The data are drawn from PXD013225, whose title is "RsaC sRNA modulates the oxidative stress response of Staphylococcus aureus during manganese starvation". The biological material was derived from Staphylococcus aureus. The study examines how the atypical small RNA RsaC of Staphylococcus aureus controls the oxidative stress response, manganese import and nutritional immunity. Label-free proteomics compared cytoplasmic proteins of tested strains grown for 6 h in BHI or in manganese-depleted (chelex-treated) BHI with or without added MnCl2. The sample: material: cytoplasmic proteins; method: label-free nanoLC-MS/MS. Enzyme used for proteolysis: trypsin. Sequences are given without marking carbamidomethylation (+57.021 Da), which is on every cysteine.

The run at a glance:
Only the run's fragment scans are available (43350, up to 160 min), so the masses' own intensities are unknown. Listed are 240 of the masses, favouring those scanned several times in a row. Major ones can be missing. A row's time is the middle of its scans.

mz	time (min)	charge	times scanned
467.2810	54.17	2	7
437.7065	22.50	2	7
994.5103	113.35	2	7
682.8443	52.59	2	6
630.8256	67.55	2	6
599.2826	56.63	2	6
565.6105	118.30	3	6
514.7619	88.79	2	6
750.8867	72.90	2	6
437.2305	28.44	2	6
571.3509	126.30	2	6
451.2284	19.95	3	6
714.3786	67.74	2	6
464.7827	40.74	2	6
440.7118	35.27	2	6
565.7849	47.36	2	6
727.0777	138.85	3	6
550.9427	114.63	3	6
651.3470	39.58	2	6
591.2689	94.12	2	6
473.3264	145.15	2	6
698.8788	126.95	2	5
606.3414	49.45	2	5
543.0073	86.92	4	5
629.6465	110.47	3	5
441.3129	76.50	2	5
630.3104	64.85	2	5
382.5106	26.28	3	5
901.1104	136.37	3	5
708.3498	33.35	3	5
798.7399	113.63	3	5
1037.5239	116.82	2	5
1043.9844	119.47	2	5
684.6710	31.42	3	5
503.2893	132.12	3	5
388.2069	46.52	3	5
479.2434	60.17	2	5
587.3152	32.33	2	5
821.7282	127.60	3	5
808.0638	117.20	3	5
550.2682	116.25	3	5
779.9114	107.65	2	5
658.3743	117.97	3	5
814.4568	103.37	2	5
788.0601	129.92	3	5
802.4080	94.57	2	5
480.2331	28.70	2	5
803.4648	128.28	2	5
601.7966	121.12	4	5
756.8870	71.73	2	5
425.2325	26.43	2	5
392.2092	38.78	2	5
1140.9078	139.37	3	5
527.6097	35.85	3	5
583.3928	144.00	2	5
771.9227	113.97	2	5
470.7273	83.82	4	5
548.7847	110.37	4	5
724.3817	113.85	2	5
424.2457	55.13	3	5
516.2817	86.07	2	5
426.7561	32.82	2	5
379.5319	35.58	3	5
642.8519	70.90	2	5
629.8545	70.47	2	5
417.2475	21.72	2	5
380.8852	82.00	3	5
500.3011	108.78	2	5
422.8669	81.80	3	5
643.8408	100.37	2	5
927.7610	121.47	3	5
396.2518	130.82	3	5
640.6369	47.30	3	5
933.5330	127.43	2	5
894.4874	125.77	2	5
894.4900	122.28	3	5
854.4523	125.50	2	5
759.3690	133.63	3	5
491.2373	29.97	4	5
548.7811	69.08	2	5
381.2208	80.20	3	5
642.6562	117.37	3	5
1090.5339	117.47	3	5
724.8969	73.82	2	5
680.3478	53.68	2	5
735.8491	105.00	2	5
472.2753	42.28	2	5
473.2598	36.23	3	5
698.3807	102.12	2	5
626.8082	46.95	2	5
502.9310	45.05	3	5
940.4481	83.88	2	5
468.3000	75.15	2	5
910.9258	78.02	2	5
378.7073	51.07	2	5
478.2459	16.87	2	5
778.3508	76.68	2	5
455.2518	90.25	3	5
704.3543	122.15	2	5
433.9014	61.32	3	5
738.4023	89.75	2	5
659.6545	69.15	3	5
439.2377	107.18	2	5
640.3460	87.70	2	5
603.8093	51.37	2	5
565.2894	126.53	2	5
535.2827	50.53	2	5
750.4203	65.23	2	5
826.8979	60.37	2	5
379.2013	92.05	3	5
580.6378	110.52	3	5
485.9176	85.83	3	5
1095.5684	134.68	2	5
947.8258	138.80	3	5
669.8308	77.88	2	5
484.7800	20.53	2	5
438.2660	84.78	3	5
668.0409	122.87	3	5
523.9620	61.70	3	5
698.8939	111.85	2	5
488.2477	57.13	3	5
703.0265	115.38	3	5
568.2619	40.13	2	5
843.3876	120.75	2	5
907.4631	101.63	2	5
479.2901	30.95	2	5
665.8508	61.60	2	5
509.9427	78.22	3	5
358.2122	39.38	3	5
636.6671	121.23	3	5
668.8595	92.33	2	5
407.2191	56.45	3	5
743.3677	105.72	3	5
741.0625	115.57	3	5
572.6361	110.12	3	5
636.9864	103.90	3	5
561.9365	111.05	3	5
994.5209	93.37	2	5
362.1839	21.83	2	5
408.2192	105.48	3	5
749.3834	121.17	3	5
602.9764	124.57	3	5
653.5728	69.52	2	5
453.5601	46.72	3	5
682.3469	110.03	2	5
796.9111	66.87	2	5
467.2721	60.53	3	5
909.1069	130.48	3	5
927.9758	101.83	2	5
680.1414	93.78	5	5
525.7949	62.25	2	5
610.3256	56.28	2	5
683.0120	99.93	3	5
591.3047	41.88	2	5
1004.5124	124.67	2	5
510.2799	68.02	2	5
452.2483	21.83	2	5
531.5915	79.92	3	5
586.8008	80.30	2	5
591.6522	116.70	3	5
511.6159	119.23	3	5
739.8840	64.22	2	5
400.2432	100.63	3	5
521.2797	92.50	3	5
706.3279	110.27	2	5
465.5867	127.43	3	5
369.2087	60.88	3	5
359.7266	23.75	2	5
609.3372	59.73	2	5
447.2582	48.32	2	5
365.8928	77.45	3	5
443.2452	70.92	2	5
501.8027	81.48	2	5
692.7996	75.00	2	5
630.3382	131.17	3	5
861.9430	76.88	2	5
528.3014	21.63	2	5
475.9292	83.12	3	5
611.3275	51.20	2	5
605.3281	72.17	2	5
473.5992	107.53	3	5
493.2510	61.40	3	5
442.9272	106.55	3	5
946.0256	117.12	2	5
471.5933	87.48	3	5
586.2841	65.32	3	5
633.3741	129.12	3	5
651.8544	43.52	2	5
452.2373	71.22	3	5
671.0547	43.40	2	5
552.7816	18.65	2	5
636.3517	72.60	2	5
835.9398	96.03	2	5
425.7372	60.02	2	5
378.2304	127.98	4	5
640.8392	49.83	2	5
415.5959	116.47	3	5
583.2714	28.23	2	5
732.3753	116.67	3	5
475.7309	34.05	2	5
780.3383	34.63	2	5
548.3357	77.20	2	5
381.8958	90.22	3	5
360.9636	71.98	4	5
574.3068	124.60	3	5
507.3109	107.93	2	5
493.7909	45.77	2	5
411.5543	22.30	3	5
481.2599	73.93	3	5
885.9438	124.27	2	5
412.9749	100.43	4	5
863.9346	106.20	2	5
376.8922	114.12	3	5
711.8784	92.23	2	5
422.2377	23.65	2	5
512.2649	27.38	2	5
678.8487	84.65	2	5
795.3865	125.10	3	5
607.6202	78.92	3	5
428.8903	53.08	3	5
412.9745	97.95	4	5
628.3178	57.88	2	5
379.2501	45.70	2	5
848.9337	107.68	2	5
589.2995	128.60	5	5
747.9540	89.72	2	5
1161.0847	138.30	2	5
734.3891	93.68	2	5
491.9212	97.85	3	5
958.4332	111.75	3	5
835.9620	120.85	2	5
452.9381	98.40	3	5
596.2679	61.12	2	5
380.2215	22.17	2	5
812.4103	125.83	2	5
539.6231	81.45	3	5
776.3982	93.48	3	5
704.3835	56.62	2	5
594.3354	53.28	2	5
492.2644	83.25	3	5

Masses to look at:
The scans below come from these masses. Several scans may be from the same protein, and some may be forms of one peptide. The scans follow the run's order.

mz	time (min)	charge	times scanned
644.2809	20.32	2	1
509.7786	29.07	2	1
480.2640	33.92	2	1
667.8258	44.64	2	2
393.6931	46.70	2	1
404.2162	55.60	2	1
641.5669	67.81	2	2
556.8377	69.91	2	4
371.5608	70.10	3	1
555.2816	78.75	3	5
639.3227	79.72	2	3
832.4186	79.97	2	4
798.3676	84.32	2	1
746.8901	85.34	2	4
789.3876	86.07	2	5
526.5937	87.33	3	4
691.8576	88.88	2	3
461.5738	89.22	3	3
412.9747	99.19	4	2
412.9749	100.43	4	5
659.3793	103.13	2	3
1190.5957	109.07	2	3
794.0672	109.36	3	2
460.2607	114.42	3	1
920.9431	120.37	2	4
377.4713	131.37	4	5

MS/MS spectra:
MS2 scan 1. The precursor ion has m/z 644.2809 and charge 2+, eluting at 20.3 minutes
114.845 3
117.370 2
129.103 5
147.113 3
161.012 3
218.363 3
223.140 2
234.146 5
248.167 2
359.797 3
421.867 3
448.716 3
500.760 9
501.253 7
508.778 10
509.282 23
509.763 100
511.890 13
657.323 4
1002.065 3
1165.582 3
Suggested sequence: not identified

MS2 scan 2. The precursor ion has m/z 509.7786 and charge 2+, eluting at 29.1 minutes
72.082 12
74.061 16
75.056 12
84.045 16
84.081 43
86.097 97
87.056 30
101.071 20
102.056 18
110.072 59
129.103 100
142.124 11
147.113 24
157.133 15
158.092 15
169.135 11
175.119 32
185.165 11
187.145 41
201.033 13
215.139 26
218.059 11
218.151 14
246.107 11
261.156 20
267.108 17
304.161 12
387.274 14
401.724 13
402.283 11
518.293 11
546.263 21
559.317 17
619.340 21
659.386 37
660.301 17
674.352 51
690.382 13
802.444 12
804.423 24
Suggested sequence: LTNATASVNK
How sure: confident
Annotation: immonium V = 72.082, immonium T = 74.061, immonium K-17 = 84.081, immonium L/I = 86.097, immonium N = 87.056, y1-18 = 129.103, y1 = 147.113, a2 = 187.145, b2 = 215.139, y2 = 261.156, y5 = 518.293, y6 = 619.340, y7 = 690.382, y8 = 804.423

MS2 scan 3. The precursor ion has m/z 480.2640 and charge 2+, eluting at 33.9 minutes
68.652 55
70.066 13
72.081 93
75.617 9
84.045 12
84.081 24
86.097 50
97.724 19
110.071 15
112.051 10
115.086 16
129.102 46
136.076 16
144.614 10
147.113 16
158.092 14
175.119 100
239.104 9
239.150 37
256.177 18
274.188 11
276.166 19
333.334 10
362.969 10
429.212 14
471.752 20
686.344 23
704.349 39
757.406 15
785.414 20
Suggested sequence: VRNANMVR
How sure: fairly confident
Annotation: immonium V = 72.081, y1-17 = 158.092, y1 = 175.119, b2-17 = 239.150, b2 = 256.177, y2 = 274.188, parent-17^2 = 471.752, b6 = 686.344, y6 = 704.349, b7 = 785.414

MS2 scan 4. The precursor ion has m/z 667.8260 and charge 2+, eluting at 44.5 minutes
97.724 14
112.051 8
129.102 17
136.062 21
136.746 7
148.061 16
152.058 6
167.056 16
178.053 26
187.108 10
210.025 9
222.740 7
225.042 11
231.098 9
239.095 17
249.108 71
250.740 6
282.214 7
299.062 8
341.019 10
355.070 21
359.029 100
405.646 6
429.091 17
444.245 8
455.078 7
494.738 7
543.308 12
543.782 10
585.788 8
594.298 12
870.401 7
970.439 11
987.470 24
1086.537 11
Suggested sequence: VSEKVDQSNVTE
How sure: confident
Annotation: y1 = 148.061, b2 = 187.108, y2-18 = 231.098, y2 = 249.108, b4 = 444.245, b5 = 543.308, b11-17^2 = 585.788, b11^2 = 594.298, b9-17 = 970.439, b9 = 987.470, b10 = 1086.537

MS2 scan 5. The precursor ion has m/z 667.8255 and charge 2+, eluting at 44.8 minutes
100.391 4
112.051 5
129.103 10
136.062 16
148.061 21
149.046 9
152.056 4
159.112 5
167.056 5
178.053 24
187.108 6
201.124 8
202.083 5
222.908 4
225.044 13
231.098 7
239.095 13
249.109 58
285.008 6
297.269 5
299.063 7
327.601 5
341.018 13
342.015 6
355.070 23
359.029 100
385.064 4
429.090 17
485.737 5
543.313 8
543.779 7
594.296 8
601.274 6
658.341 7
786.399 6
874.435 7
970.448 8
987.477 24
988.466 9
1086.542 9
The same precursor as scan 4 and at about the same time. The peaks in common include that scan's b2, b5, b9, b10, b11^2, y1 and y2.
Suggested sequence: VSEKVDQSNVTE
How sure: confident
Annotation: y1 = 148.061, a2 = 159.112, b2 = 187.108, y2-18 = 231.098, y2 = 249.109, b5 = 543.313, b10^2 = 543.779, b11^2 = 594.296, b6 = 658.341, b7 = 786.399, b9-17 = 970.448, b9 = 987.477, b10 = 1086.542

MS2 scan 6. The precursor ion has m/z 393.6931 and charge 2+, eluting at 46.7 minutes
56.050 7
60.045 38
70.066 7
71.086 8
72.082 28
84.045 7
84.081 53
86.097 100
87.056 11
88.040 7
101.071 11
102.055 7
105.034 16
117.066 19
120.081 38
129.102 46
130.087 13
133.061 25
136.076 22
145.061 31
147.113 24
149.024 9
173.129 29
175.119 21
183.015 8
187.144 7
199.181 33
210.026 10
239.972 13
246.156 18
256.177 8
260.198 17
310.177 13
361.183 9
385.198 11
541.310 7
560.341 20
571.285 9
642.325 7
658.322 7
Suggested sequence: SGAFNYK
How sure: confident
Annotation: a1 = 60.045, immonium K-17 = 84.081, immonium N = 87.056, a2 = 117.066, immonium F = 120.081, y1-18 = 129.102, y1-17 = 130.087, immonium Y = 136.076, b2 = 145.061, y1 = 147.113, y2 = 310.177, y4 = 571.285, y5 = 642.325

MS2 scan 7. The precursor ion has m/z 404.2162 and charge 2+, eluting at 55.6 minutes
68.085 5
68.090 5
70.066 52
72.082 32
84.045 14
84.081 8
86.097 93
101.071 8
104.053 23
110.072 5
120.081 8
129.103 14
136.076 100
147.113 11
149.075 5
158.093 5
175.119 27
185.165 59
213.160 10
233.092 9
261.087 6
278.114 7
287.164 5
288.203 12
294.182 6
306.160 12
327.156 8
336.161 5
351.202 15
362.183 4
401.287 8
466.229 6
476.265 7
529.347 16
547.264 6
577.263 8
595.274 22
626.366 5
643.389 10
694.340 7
Suggested sequence: LVEDGFK
How sure: confident
Annotation: immonium V = 72.082, immonium E-18 = 84.045, immonium K-17 = 84.081, immonium L/I = 86.097, immonium F = 120.081, y1-18 = 129.103, y1 = 147.113, a2 = 185.165, b2 = 213.160, y2 = 294.182, y3 = 351.202, y4 = 466.229, y5-18 = 577.263, y5 = 595.274, y6 = 694.340

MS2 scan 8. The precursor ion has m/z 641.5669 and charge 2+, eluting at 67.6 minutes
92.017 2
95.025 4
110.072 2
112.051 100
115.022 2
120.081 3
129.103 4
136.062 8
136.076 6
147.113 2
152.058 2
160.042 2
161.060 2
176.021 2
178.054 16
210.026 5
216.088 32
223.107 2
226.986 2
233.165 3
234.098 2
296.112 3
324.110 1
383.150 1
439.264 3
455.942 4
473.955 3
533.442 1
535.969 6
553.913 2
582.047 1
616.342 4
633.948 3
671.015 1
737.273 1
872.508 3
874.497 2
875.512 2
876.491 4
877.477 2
Suggested sequence: no confident match

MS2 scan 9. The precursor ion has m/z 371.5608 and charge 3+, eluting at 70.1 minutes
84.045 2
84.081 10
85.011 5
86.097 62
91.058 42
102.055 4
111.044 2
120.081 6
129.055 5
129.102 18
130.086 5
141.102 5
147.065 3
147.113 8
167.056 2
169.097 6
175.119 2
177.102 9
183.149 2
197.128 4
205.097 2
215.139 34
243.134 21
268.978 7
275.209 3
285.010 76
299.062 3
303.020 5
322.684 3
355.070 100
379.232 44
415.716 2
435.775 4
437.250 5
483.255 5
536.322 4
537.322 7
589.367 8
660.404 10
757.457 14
Suggested sequence: LELPASNIKK
How sure: confident
Annotation: immonium E-18 = 84.045, immonium K-17 = 84.081, immonium L/I = 86.097, immonium E = 102.055, y1-18 = 129.102, y1-17 = 130.086, y1 = 147.113, a2 = 215.139, b2 = 243.134, y2 = 275.209, y7^2 = 379.232, y8^2 = 435.775, internal-PASNI = 483.255, y5 = 589.367, y6 = 660.404, y7 = 757.457

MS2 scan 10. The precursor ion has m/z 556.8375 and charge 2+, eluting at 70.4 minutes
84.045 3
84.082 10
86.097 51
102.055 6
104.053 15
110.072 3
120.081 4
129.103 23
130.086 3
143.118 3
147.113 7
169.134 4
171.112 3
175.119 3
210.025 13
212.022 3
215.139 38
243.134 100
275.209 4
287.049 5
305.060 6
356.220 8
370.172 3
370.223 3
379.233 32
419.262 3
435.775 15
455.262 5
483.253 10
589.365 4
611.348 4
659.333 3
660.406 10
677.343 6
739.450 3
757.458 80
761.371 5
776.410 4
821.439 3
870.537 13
Same neutral mass as scan 9, at another charge and at about the same time. Shared peaks include that scan's b2, y1, y2, y5, y6, y7, y7^2 and y8^2.
Suggested sequence: LELPASNIKK
How sure: confident
Annotation: immonium E-18 = 84.045, immonium K-17 = 84.082, immonium L/I = 86.097, immonium E = 102.055, y1-18 = 129.103, y1-17 = 130.086, y1 = 147.113, a2 = 215.139, b2 = 243.134, y2 = 275.209, b3 = 356.220, internal-PASN = 370.172, y7-18^2 = 370.223, y7^2 = 379.233, y8^2 = 435.775, y5 = 589.365, b6 = 611.348, y6 = 660.406, y7-18 = 739.450, y7 = 757.458, b8-17 = 821.439, y8 = 870.537

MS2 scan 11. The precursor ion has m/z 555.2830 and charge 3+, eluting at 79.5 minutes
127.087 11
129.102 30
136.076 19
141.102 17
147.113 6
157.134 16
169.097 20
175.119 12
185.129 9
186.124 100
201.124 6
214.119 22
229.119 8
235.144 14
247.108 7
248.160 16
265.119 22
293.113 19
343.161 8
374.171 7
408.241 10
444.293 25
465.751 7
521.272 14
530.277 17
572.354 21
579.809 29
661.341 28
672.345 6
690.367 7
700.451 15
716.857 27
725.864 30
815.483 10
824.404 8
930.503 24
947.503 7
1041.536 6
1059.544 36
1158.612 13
Suggested sequence: NVEYVEDDKQGVLR
How sure: confident
Annotation: immonium Y = 136.076, y1 = 175.119, a2 = 186.124, internal-VE-28 = 201.124, b2 = 214.119, internal-VE = 229.119, internal-EY-28 = 265.119, internal-EY = 293.113, b3 = 343.161, y7^2 = 408.241, y4 = 444.293, y8^2 = 465.751, y9-18^2 = 521.272, y9^2 = 530.277, y5 = 572.354, y10^2 = 579.809, y11^2 = 661.341, y6 = 700.451, y12-18^2 = 716.857, y12^2 = 725.864, y8 = 930.503, y9-18 = 1041.536, y9 = 1059.544, y10 = 1158.612

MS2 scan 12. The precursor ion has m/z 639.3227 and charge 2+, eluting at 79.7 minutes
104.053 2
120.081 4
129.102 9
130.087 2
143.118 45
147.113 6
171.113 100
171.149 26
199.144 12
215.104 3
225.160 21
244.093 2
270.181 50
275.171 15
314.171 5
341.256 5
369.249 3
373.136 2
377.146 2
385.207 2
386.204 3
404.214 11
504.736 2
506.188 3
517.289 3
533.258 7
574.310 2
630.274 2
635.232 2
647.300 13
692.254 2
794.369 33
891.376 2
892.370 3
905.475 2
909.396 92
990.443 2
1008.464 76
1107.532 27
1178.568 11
Suggested sequence: VAVVDFNEEGAK
How sure: confident
Annotation: immonium F = 120.081, y1-18 = 129.102, y1-17 = 130.087, a2 = 143.118, y1 = 147.113, b2 = 171.113, internal-VV-28 = 171.149, internal-VV = 199.144, internal-VD = 215.104, internal-NE = 244.093, b3 = 270.181, y3 = 275.171, internal-VVD = 314.171, a4 = 341.256, b4 = 369.249, internal-NEE = 373.136, internal-DFN = 377.146, internal-AVVD = 385.207, y4-18 = 386.204, y4 = 404.214, y9^2 = 504.736, internal-DFNE = 506.188, y5 = 533.258, y6-17 = 630.274, y6 = 647.300, y7 = 794.369, y8-17 = 892.370, y8 = 909.396, y9 = 1008.464, y10 = 1107.532, y11 = 1178.568

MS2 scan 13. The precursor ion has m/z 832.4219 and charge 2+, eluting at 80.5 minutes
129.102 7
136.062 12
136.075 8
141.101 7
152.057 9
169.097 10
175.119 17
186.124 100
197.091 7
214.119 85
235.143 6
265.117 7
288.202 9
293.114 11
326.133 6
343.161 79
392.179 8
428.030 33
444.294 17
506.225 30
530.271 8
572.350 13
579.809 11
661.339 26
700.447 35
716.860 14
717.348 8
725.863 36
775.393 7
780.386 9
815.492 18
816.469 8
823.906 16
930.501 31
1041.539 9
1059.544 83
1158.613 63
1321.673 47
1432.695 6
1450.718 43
Same neutral mass as scan 11, at another charge. The peaks in common include scan 11's y6, y8, y9, y9^2, y10, y10^2, y11^2 and y12^2.
Suggested sequence: NVEYVEDDKQGVLR
How sure: confident
Annotation: immonium Y = 136.075, y1 = 175.119, a2 = 186.124, b2-17 = 197.091, b2 = 214.119, internal-EY-28 = 265.117, y2 = 288.202, internal-EY = 293.114, b3-17 = 326.133, b3 = 343.161, internal-VEY = 392.179, y4 = 444.294, b4 = 506.225, y9^2 = 530.271, y5 = 572.350, y10^2 = 579.809, y11^2 = 661.339, y6 = 700.447, y12-18^2 = 716.860, y12-17^2 = 717.348, y12^2 = 725.863, y13^2 = 775.393, parent-17^2 = 823.906, y8 = 930.501, y9-18 = 1041.539, y9 = 1059.544, y10 = 1158.613, y11 = 1321.673, y12-18 = 1432.695, y12 = 1450.718

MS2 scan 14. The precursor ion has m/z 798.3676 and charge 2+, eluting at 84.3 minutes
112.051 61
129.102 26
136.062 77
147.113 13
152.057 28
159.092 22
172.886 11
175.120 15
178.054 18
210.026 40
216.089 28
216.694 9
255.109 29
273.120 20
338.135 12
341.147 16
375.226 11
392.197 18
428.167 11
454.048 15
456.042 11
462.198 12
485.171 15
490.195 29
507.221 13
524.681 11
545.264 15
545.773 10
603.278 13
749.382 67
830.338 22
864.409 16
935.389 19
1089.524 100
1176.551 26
Suggested sequence: GTNFSPQDPNYDIK
How sure: confident
Annotation: y1-18 = 129.102, y1 = 147.113, b3-18 = 255.109, b3 = 273.120, internal-PQD = 341.147, y3 = 375.226, b5-17 = 490.195, b5 = 507.221, y9^2 = 545.264, internal-PNYDI = 603.278, y6 = 749.382, b8-17 = 830.338, y7 = 864.409, y9 = 1089.524, y10 = 1176.551

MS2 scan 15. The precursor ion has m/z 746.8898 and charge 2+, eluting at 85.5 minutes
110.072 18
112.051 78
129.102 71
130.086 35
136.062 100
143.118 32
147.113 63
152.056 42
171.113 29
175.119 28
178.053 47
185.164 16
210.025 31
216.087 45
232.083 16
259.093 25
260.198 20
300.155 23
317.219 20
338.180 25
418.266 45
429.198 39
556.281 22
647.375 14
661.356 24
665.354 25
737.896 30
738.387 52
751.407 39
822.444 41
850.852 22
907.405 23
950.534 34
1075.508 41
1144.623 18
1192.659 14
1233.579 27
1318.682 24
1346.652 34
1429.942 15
Suggested sequence: YGQNDERVITGLK
How sure: confident
Annotation: y1-18 = 129.102, y1-17 = 130.086, y1 = 147.113, y2 = 260.198, y3 = 317.219, y4 = 418.266, y12^2 = 665.354, parent-18^2 = 737.896, parent-17^2 = 738.387, b9 = 1075.508, y10 = 1144.623, b11 = 1233.579, b12 = 1346.652

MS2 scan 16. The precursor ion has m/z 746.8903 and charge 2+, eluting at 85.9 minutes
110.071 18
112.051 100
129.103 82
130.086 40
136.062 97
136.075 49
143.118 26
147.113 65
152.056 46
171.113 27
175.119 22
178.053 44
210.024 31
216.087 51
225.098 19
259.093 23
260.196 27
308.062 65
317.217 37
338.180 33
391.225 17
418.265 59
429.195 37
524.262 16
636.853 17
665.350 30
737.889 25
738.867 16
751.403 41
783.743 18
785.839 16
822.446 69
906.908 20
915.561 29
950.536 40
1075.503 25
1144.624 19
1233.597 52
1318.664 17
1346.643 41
The same precursor as scan 15 and at about the same time. Recurring here: that scan's b11, b12, y1, y2, y3, y4, y10 and y12^2.
Suggested sequence: YGQNDERVITGLK
How sure: confident
Annotation: y1-18 = 129.103, y1-17 = 130.086, immonium Y = 136.075, y1 = 147.113, y2 = 260.196, y3 = 317.217, y4 = 418.265, y11^2 = 636.853, y12^2 = 665.350, parent-18^2 = 737.889, y8 = 915.561, b9 = 1075.503, y10 = 1144.624, b11 = 1233.597, a12 = 1318.664, b12 = 1346.643

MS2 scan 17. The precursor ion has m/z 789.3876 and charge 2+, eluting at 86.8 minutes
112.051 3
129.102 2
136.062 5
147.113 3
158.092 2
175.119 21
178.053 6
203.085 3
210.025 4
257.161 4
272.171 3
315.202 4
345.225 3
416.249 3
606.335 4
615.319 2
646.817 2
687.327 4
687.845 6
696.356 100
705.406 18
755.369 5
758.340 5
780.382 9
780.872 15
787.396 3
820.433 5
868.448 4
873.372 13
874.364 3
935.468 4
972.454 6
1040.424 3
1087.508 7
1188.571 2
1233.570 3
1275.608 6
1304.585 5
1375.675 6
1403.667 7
Suggested sequence: ADVSNRDDVFNAVR
How sure: confident
Annotation: y1-17 = 158.092, y1 = 175.119, y2-17 = 257.161, y3 = 345.225, y5 = 606.335, y11^2 = 646.817, y12-17^2 = 687.845, y12^2 = 696.356, y6 = 705.406, b7 = 758.340, parent-18^2 = 780.382, parent-17^2 = 780.872, y7 = 820.433, b8 = 873.372, y8 = 935.468, b9 = 972.454, y10-17 = 1188.571, b11 = 1233.570, y11-17 = 1275.608, b12 = 1304.585, b13 = 1403.667

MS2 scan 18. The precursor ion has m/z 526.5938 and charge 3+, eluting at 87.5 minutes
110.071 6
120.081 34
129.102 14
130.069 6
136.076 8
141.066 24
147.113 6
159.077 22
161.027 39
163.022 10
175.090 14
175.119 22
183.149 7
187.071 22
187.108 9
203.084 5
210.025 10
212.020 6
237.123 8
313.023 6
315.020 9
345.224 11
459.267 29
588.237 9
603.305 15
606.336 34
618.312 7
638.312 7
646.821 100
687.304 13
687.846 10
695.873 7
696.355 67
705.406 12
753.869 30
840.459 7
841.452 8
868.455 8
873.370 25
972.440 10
The same neutral mass as scan 17, at another charge. Shared peaks include scan 17's b8, b9, y1, y3, y5, y6, y11^2 and y12^2.
Suggested sequence: ADVSNRDDVFNAVR
How sure: confident
Annotation: immonium F = 120.081, a2 = 159.077, y1 = 175.119, b2 = 187.071, internal-VS = 187.108, y3 = 345.224, y4 = 459.267, y10^2 = 603.305, y5 = 606.336, y11-17^2 = 638.312, y11^2 = 646.821, y12-17^2 = 687.846, y12^2 = 696.355, y6 = 705.406, y13^2 = 753.869, b8 = 873.370, b9 = 972.440

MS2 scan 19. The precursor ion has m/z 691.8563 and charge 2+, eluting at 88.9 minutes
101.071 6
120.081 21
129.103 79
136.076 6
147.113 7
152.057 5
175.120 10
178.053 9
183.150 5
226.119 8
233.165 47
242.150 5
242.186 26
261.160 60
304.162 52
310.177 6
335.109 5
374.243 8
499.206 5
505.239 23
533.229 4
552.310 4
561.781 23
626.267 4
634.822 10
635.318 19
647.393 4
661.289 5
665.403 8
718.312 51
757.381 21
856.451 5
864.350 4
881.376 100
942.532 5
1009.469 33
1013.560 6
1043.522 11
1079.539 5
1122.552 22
Suggested sequence: LFLKYGQNDER
How sure: confident
Annotation: immonium Q = 101.071, immonium F = 120.081, immonium Y = 136.076, y1 = 175.120, a2 = 233.165, internal-LK = 242.186, b2 = 261.160, y2 = 304.162, b3 = 374.243, y8^2 = 505.239, y4 = 533.229, y9^2 = 561.781, y10^2 = 635.318, b5-18 = 647.393, y5 = 661.289, b5 = 665.403, y6 = 718.312, y7-17 = 864.350, y7 = 881.376, y8 = 1009.469, y9 = 1122.552

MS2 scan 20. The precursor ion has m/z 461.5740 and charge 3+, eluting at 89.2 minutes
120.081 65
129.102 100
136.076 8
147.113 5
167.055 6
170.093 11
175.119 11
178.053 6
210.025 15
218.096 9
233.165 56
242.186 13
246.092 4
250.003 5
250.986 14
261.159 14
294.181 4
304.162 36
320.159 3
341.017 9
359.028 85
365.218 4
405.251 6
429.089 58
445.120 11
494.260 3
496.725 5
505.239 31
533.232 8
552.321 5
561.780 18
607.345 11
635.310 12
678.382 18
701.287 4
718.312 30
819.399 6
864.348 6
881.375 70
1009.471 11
The same neutral mass as scan 19, at another charge and at about the same time. The peaks in common include that scan's y2, y4, y6, y7, y8, y8^2, y9^2 and y10^2.
Suggested sequence: LFLKYGQNDER
How sure: confident
Annotation: immonium F = 120.081, immonium Y = 136.076, y1 = 175.119, a2 = 233.165, internal-LK = 242.186, b2 = 261.159, y2 = 304.162, internal-LKY = 405.251, y8-17^2 = 496.725, y8^2 = 505.239, y4 = 533.232, internal-FLKY = 552.321, y9^2 = 561.780, y10^2 = 635.310, y6-17 = 701.287, y6 = 718.312, y7-17 = 864.348, y7 = 881.375, y8 = 1009.471

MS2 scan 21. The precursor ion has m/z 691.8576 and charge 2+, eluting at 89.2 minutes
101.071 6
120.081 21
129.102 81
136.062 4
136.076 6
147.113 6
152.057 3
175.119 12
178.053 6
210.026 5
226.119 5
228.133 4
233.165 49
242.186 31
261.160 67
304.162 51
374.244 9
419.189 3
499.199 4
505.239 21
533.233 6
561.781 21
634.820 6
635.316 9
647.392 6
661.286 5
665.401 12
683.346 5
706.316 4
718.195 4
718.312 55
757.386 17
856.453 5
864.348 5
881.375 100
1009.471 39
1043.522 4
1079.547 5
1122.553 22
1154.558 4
Same neutral mass as scan 20, in a different charge state and at about the same time. Recurring here: scan 20's y2, y4, y6, y7, y8, y8^2, y9^2 and y10^2.
Suggested sequence: LFLKYGQNDER
How sure: confident
Annotation: immonium Q = 101.071, immonium F = 120.081, immonium Y = 136.076, y1 = 175.119, a2 = 233.165, internal-LK = 242.186, b2 = 261.160, y2 = 304.162, b3 = 374.244, y3 = 419.189, y8^2 = 505.239, y4 = 533.233, y9^2 = 561.781, y10^2 = 635.316, b5-18 = 647.392, y5 = 661.286, b5 = 665.401, parent-17^2 = 683.346, y6 = 718.312, y7-17 = 864.348, y7 = 881.375, y8 = 1009.471, b9 = 1079.547, y9 = 1122.553

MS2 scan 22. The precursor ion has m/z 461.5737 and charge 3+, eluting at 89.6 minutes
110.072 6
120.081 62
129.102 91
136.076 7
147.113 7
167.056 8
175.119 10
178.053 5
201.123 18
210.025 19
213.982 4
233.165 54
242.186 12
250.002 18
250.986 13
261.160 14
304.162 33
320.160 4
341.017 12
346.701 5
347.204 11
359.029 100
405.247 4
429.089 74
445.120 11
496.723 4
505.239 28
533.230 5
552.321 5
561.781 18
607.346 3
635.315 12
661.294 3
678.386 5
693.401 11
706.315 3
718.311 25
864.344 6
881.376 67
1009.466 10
Same precursor as scan 20 and at about the same time. Shared peaks include scan 20's y2, y4, y6, y7, y8, y8^2, y9^2 and y10^2.
Suggested sequence: LFLKYGQNDER
How sure: confident
Annotation: immonium F = 120.081, immonium Y = 136.076, y1 = 175.119, a2 = 233.165, internal-LK = 242.186, b2 = 261.160, y2 = 304.162, internal-LKY = 405.247, y8-17^2 = 496.723, y8^2 = 505.239, y4 = 533.230, internal-FLKY = 552.321, y9^2 = 561.781, y10^2 = 635.315, y5 = 661.294, y6 = 718.311, y7-17 = 864.344, y7 = 881.376, y8 = 1009.466

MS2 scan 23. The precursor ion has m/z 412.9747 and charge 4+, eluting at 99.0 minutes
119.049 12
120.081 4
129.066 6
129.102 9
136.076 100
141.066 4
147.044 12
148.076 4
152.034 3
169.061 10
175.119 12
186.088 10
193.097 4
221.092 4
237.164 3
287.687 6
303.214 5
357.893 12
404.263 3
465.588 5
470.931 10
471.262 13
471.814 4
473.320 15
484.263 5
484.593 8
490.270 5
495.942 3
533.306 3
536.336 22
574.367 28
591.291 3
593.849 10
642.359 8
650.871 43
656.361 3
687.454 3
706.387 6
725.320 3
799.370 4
Compared with scan 16, this peptide measures about 156.10 Da heavier. Moved by the same mass: that scan's y1 to 303.214 (y2 here), y3 to 473.320 (y4 here), y4 to 574.367 (y5 here).
Suggested sequence: YGQNDERVITGLKR
How sure: confident
Annotation: immonium Y = 136.076, y1 = 175.119, internal-GQ = 186.088, a2 = 193.097, b2 = 221.092, y4^2 = 237.164, y5^2 = 287.687, y2 = 303.214, y9^3 = 357.893, y8^2 = 471.814, y4 = 473.320, y13^3 = 495.942, y9^2 = 536.336, y5 = 574.367, y10^2 = 593.849, y11-17^2 = 642.359, y11^2 = 650.871, y6 = 687.454, y12-17^2 = 706.387

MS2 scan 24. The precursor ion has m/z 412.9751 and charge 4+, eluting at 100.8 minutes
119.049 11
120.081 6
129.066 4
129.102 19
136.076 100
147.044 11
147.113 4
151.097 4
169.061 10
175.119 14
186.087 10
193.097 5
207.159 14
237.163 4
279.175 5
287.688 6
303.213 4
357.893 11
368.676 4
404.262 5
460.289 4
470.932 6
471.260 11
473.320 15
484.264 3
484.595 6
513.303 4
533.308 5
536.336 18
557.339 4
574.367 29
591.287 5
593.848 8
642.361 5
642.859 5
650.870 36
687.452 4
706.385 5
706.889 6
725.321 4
The same precursor as scan 23, but 2 min later. Shared peaks include that scan's y4^2, y5, y5^2, y6, y9^2, y9^3, y10^2 and y11^2.
Suggested sequence: YGQNDERVITGLKR
How sure: confident
Annotation: immonium Y = 136.076, y1 = 175.119, internal-GQ = 186.087, a2 = 193.097, y4^2 = 237.163, y5-17^2 = 279.175, y5^2 = 287.688, y2 = 303.213, y9^3 = 357.893, y4 = 473.320, y9^2 = 536.336, y5-17 = 557.339, y5 = 574.367, y10^2 = 593.848, y11-17^2 = 642.361, y11-17^2 isotope = 642.859, y11^2 = 650.870, y6 = 687.452, y12-17^2 = 706.385, y12-17^2 isotope = 706.889

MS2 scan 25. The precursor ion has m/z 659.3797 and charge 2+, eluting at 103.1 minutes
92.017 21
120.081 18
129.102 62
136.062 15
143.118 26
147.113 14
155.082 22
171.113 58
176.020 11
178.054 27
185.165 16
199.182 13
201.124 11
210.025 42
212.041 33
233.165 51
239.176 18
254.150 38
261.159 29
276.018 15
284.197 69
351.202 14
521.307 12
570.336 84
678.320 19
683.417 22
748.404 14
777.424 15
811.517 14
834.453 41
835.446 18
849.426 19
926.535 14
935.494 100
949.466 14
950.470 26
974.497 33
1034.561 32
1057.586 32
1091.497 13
Suggested sequence: VALVTGGAQGIGFK
How sure: confident
Annotation: immonium F = 120.081, y1-18 = 129.102, a2 = 143.118, y1 = 147.113, b2 = 171.113, b3 = 284.197, y3 = 351.202, y5 = 521.307, y8 = 777.424, y9 = 834.453, y10 = 935.494, y11 = 1034.561

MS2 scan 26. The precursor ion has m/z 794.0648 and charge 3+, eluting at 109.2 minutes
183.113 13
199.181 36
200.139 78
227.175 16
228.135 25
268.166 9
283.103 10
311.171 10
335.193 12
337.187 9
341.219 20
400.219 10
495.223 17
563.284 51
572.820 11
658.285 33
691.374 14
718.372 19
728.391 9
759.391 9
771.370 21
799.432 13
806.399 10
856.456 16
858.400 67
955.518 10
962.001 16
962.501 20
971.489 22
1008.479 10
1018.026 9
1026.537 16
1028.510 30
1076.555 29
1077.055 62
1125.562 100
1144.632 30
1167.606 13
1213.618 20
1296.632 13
Suggested sequence: IINATSQAGVEGNPGLSLYCSTK
How sure: confident
Annotation: a2 = 199.181, internal-IN-28 = 200.139, b2 = 227.175, internal-IN = 228.135, internal-PGL = 268.166, y3 = 335.193, b3 = 341.219, internal-INAT = 400.219, y4 = 495.223, y10^2 = 563.284, y5 = 658.285, b7 = 728.391, y6 = 771.370, b8 = 799.432, b9 = 856.456, y7 = 858.400, b10 = 955.518, y8 = 971.489, y9 = 1028.510, y10 = 1125.562, y12 = 1296.632

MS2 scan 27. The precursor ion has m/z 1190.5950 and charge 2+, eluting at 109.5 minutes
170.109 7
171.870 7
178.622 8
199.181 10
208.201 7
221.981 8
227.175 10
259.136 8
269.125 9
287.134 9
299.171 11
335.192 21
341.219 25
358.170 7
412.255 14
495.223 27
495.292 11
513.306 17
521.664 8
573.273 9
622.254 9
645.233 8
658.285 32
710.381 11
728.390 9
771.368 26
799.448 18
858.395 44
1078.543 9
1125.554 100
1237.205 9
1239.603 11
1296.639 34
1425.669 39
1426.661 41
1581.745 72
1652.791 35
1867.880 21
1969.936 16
Same neutral mass as scan 26, at another charge and at about the same time. The peaks in common include scan 26's b7, y3, y4, y5, y6, y7, y10 and y12.
Suggested sequence: IINATSQAGVEGNPGLSLYCSTK
How sure: confident
Annotation: a2 = 199.181, b2 = 227.175, internal-GNP = 269.125, internal-NAT = 287.134, internal-INA = 299.171, y3 = 335.192, b3 = 341.219, b4 = 412.255, y4 = 495.223, b5-18 = 495.292, b5 = 513.306, y5 = 658.285, b7-18 = 710.381, b7 = 728.390, y6 = 771.368, y7 = 858.395, y10 = 1125.554, y11 = 1239.603, y12 = 1296.639, y13 = 1425.669, y13 isotope = 1426.661, y15 = 1581.745, y16 = 1652.791, y18 = 1867.880

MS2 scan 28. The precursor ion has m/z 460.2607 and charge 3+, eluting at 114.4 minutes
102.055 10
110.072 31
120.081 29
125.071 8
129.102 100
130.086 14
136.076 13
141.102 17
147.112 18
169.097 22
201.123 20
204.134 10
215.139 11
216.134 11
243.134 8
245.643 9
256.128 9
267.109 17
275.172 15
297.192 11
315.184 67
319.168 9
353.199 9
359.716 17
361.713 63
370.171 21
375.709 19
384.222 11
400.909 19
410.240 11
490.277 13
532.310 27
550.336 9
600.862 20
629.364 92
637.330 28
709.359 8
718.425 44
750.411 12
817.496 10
Suggested sequence: HEKLELPASNIK
How sure: fairly confident
Annotation: immonium E = 102.055, immonium H = 110.072, y1-18 = 129.102, y1-17 = 130.086, y1 = 147.112, b4-18^2 = 245.643, internal-PAS = 256.128, b2 = 267.109, y6^2 = 315.184, b5^2 = 319.168, internal-PASN = 370.171, b6^2 = 375.709, b4-18 = 490.277, y5 = 532.310, y6 = 629.364, b5 = 637.330, b6 = 750.411

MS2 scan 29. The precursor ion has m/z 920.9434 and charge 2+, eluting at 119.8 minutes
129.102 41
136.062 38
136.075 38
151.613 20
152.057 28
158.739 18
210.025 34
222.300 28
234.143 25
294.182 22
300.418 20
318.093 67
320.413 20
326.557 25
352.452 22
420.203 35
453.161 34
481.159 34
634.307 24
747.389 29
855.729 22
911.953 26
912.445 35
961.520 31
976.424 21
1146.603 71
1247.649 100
Suggested sequence: DSDYITGQTIIVDGGMR
How sure: confident
Annotation: immonium Y = 136.075, b3 = 318.093, y4 = 420.203, a4 = 453.161, b4 = 481.159, y6 = 634.307, y7 = 747.389, parent-18^2 = 911.953, parent-17^2 = 912.445, y9 = 961.520, y11 = 1146.603, y12 = 1247.649

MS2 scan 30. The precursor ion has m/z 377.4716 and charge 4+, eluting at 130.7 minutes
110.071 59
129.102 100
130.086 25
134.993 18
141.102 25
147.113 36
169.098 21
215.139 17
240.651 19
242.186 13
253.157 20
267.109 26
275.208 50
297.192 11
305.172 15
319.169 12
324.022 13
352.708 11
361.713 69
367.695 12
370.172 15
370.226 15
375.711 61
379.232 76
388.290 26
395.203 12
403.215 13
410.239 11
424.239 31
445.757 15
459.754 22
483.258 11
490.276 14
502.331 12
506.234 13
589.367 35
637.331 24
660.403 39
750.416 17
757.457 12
Against scan 28, this peptide measures about 128.10 Da heavier. The peaks in common include that scan's b2, b5, b5^2, b6, b6^2 and y1. Moved by the same mass, divided by the ion's charge: scan 28's y5 to 660.403 (y6 here), y6 to 757.457 (y7 here), y6^2 to 379.232 (y7^2 here).
Suggested sequence: HEKLELPASNIKK
How sure: confident
Annotation: immonium H = 110.071, y1-18 = 129.102, y1-17 = 130.086, internal-PA-28 = 141.102, y1 = 147.113, internal-PA = 169.098, internal-KL = 242.186, y7^3 = 253.157, b2 = 267.109, y2 = 275.208, b5^2 = 319.169, internal-PASN = 370.172, y7-18^2 = 370.226, b6^2 = 375.711, y7^2 = 379.232, y3 = 388.290, b3 = 395.203, b7^2 = 424.239, b8^2 = 459.754, internal-PASNI = 483.258, b4-18 = 490.276, y4 = 502.331, y5 = 589.367, b5 = 637.331, y6 = 660.403, b6 = 750.416, y7 = 757.457

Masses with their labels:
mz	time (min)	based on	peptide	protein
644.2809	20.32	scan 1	unknown	-
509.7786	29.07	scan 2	LTNATASVNK	YhgE/Pip C-terminal domain protein (A0A0U1MUY4)
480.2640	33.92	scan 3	VRNANMVR	rpsH
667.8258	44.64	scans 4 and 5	VSEKVDQSNVTE	YhgE/Pip C-terminal domain protein (A0A0U1MUY4)
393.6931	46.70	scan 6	SGAFNYK	nrdD
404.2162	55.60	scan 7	LVEDGFK	butA
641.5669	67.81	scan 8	unknown	-
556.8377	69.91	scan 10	LELPASNIKK	rpsH
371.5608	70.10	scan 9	LELPASNIKK	rpsH
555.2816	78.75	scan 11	NVEYVEDDKQGVLR	rpsH
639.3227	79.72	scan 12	VAVVDFNEEGAK	butA
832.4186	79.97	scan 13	NVEYVEDDKQGVLR	rpsH
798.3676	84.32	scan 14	GTNFSPQDPNYDIK	nrdD
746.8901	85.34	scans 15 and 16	YGQNDERVITGLK	rpsH
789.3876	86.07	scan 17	ADVSNRDDVFNAVR	butA
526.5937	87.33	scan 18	ADVSNRDDVFNAVR	butA
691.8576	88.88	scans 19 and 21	LFLKYGQNDER	rpsH
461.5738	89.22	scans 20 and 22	LFLKYGQNDER	rpsH
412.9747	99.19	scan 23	YGQNDERVITGLKR	rpsH
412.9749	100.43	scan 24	YGQNDERVITGLKR	rpsH
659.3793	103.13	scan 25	VALVTGGAQGIGFK	butA
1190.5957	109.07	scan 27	IINATSQAGVEGNPGLSLYCSTK	butA
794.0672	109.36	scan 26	IINATSQAGVEGNPGLSLYCSTK	butA
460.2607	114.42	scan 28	HEKLELPASNIK	rpsH
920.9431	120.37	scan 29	DSDYITGQTIIVDGGMR	butA
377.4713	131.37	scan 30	HEKLELPASNIKK	rpsH

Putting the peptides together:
- Scans 2, 4 and 5: 2 peptides of YhgE/Pip C-terminal domain protein (BN1321_430022, A0A0U1MUY4). These scans cover residues 684-693 and 982-993 of its 993 residues.
- Scans 3, 9, 10, 11, 13, 15, 16, 19, 20, 21, 22, 23, 24, 28 and 30: 8 peptides of Small ribosomal subunit protein uS8 (rpsH, P66629). These scans cover residues 14-34 and 48-79 of its 132 residues.
- Scans 6 and 14: 2 peptides of Anaerobic (Class III) ribonucleotide reductase large subunit chain (nrdD, Q93S19). These scans cover residues 243-256 and 369-375 of its 616 residues.
- Scans 7, 12, 17, 18, 25, 26, 27 and 29: 6 peptides of Diacetyl reductase [(S)-acetoin forming] (butA, P66775). These scans cover residues 6-19, 24-42, 60-73, 136-158 and 240-256 of its 258 residues.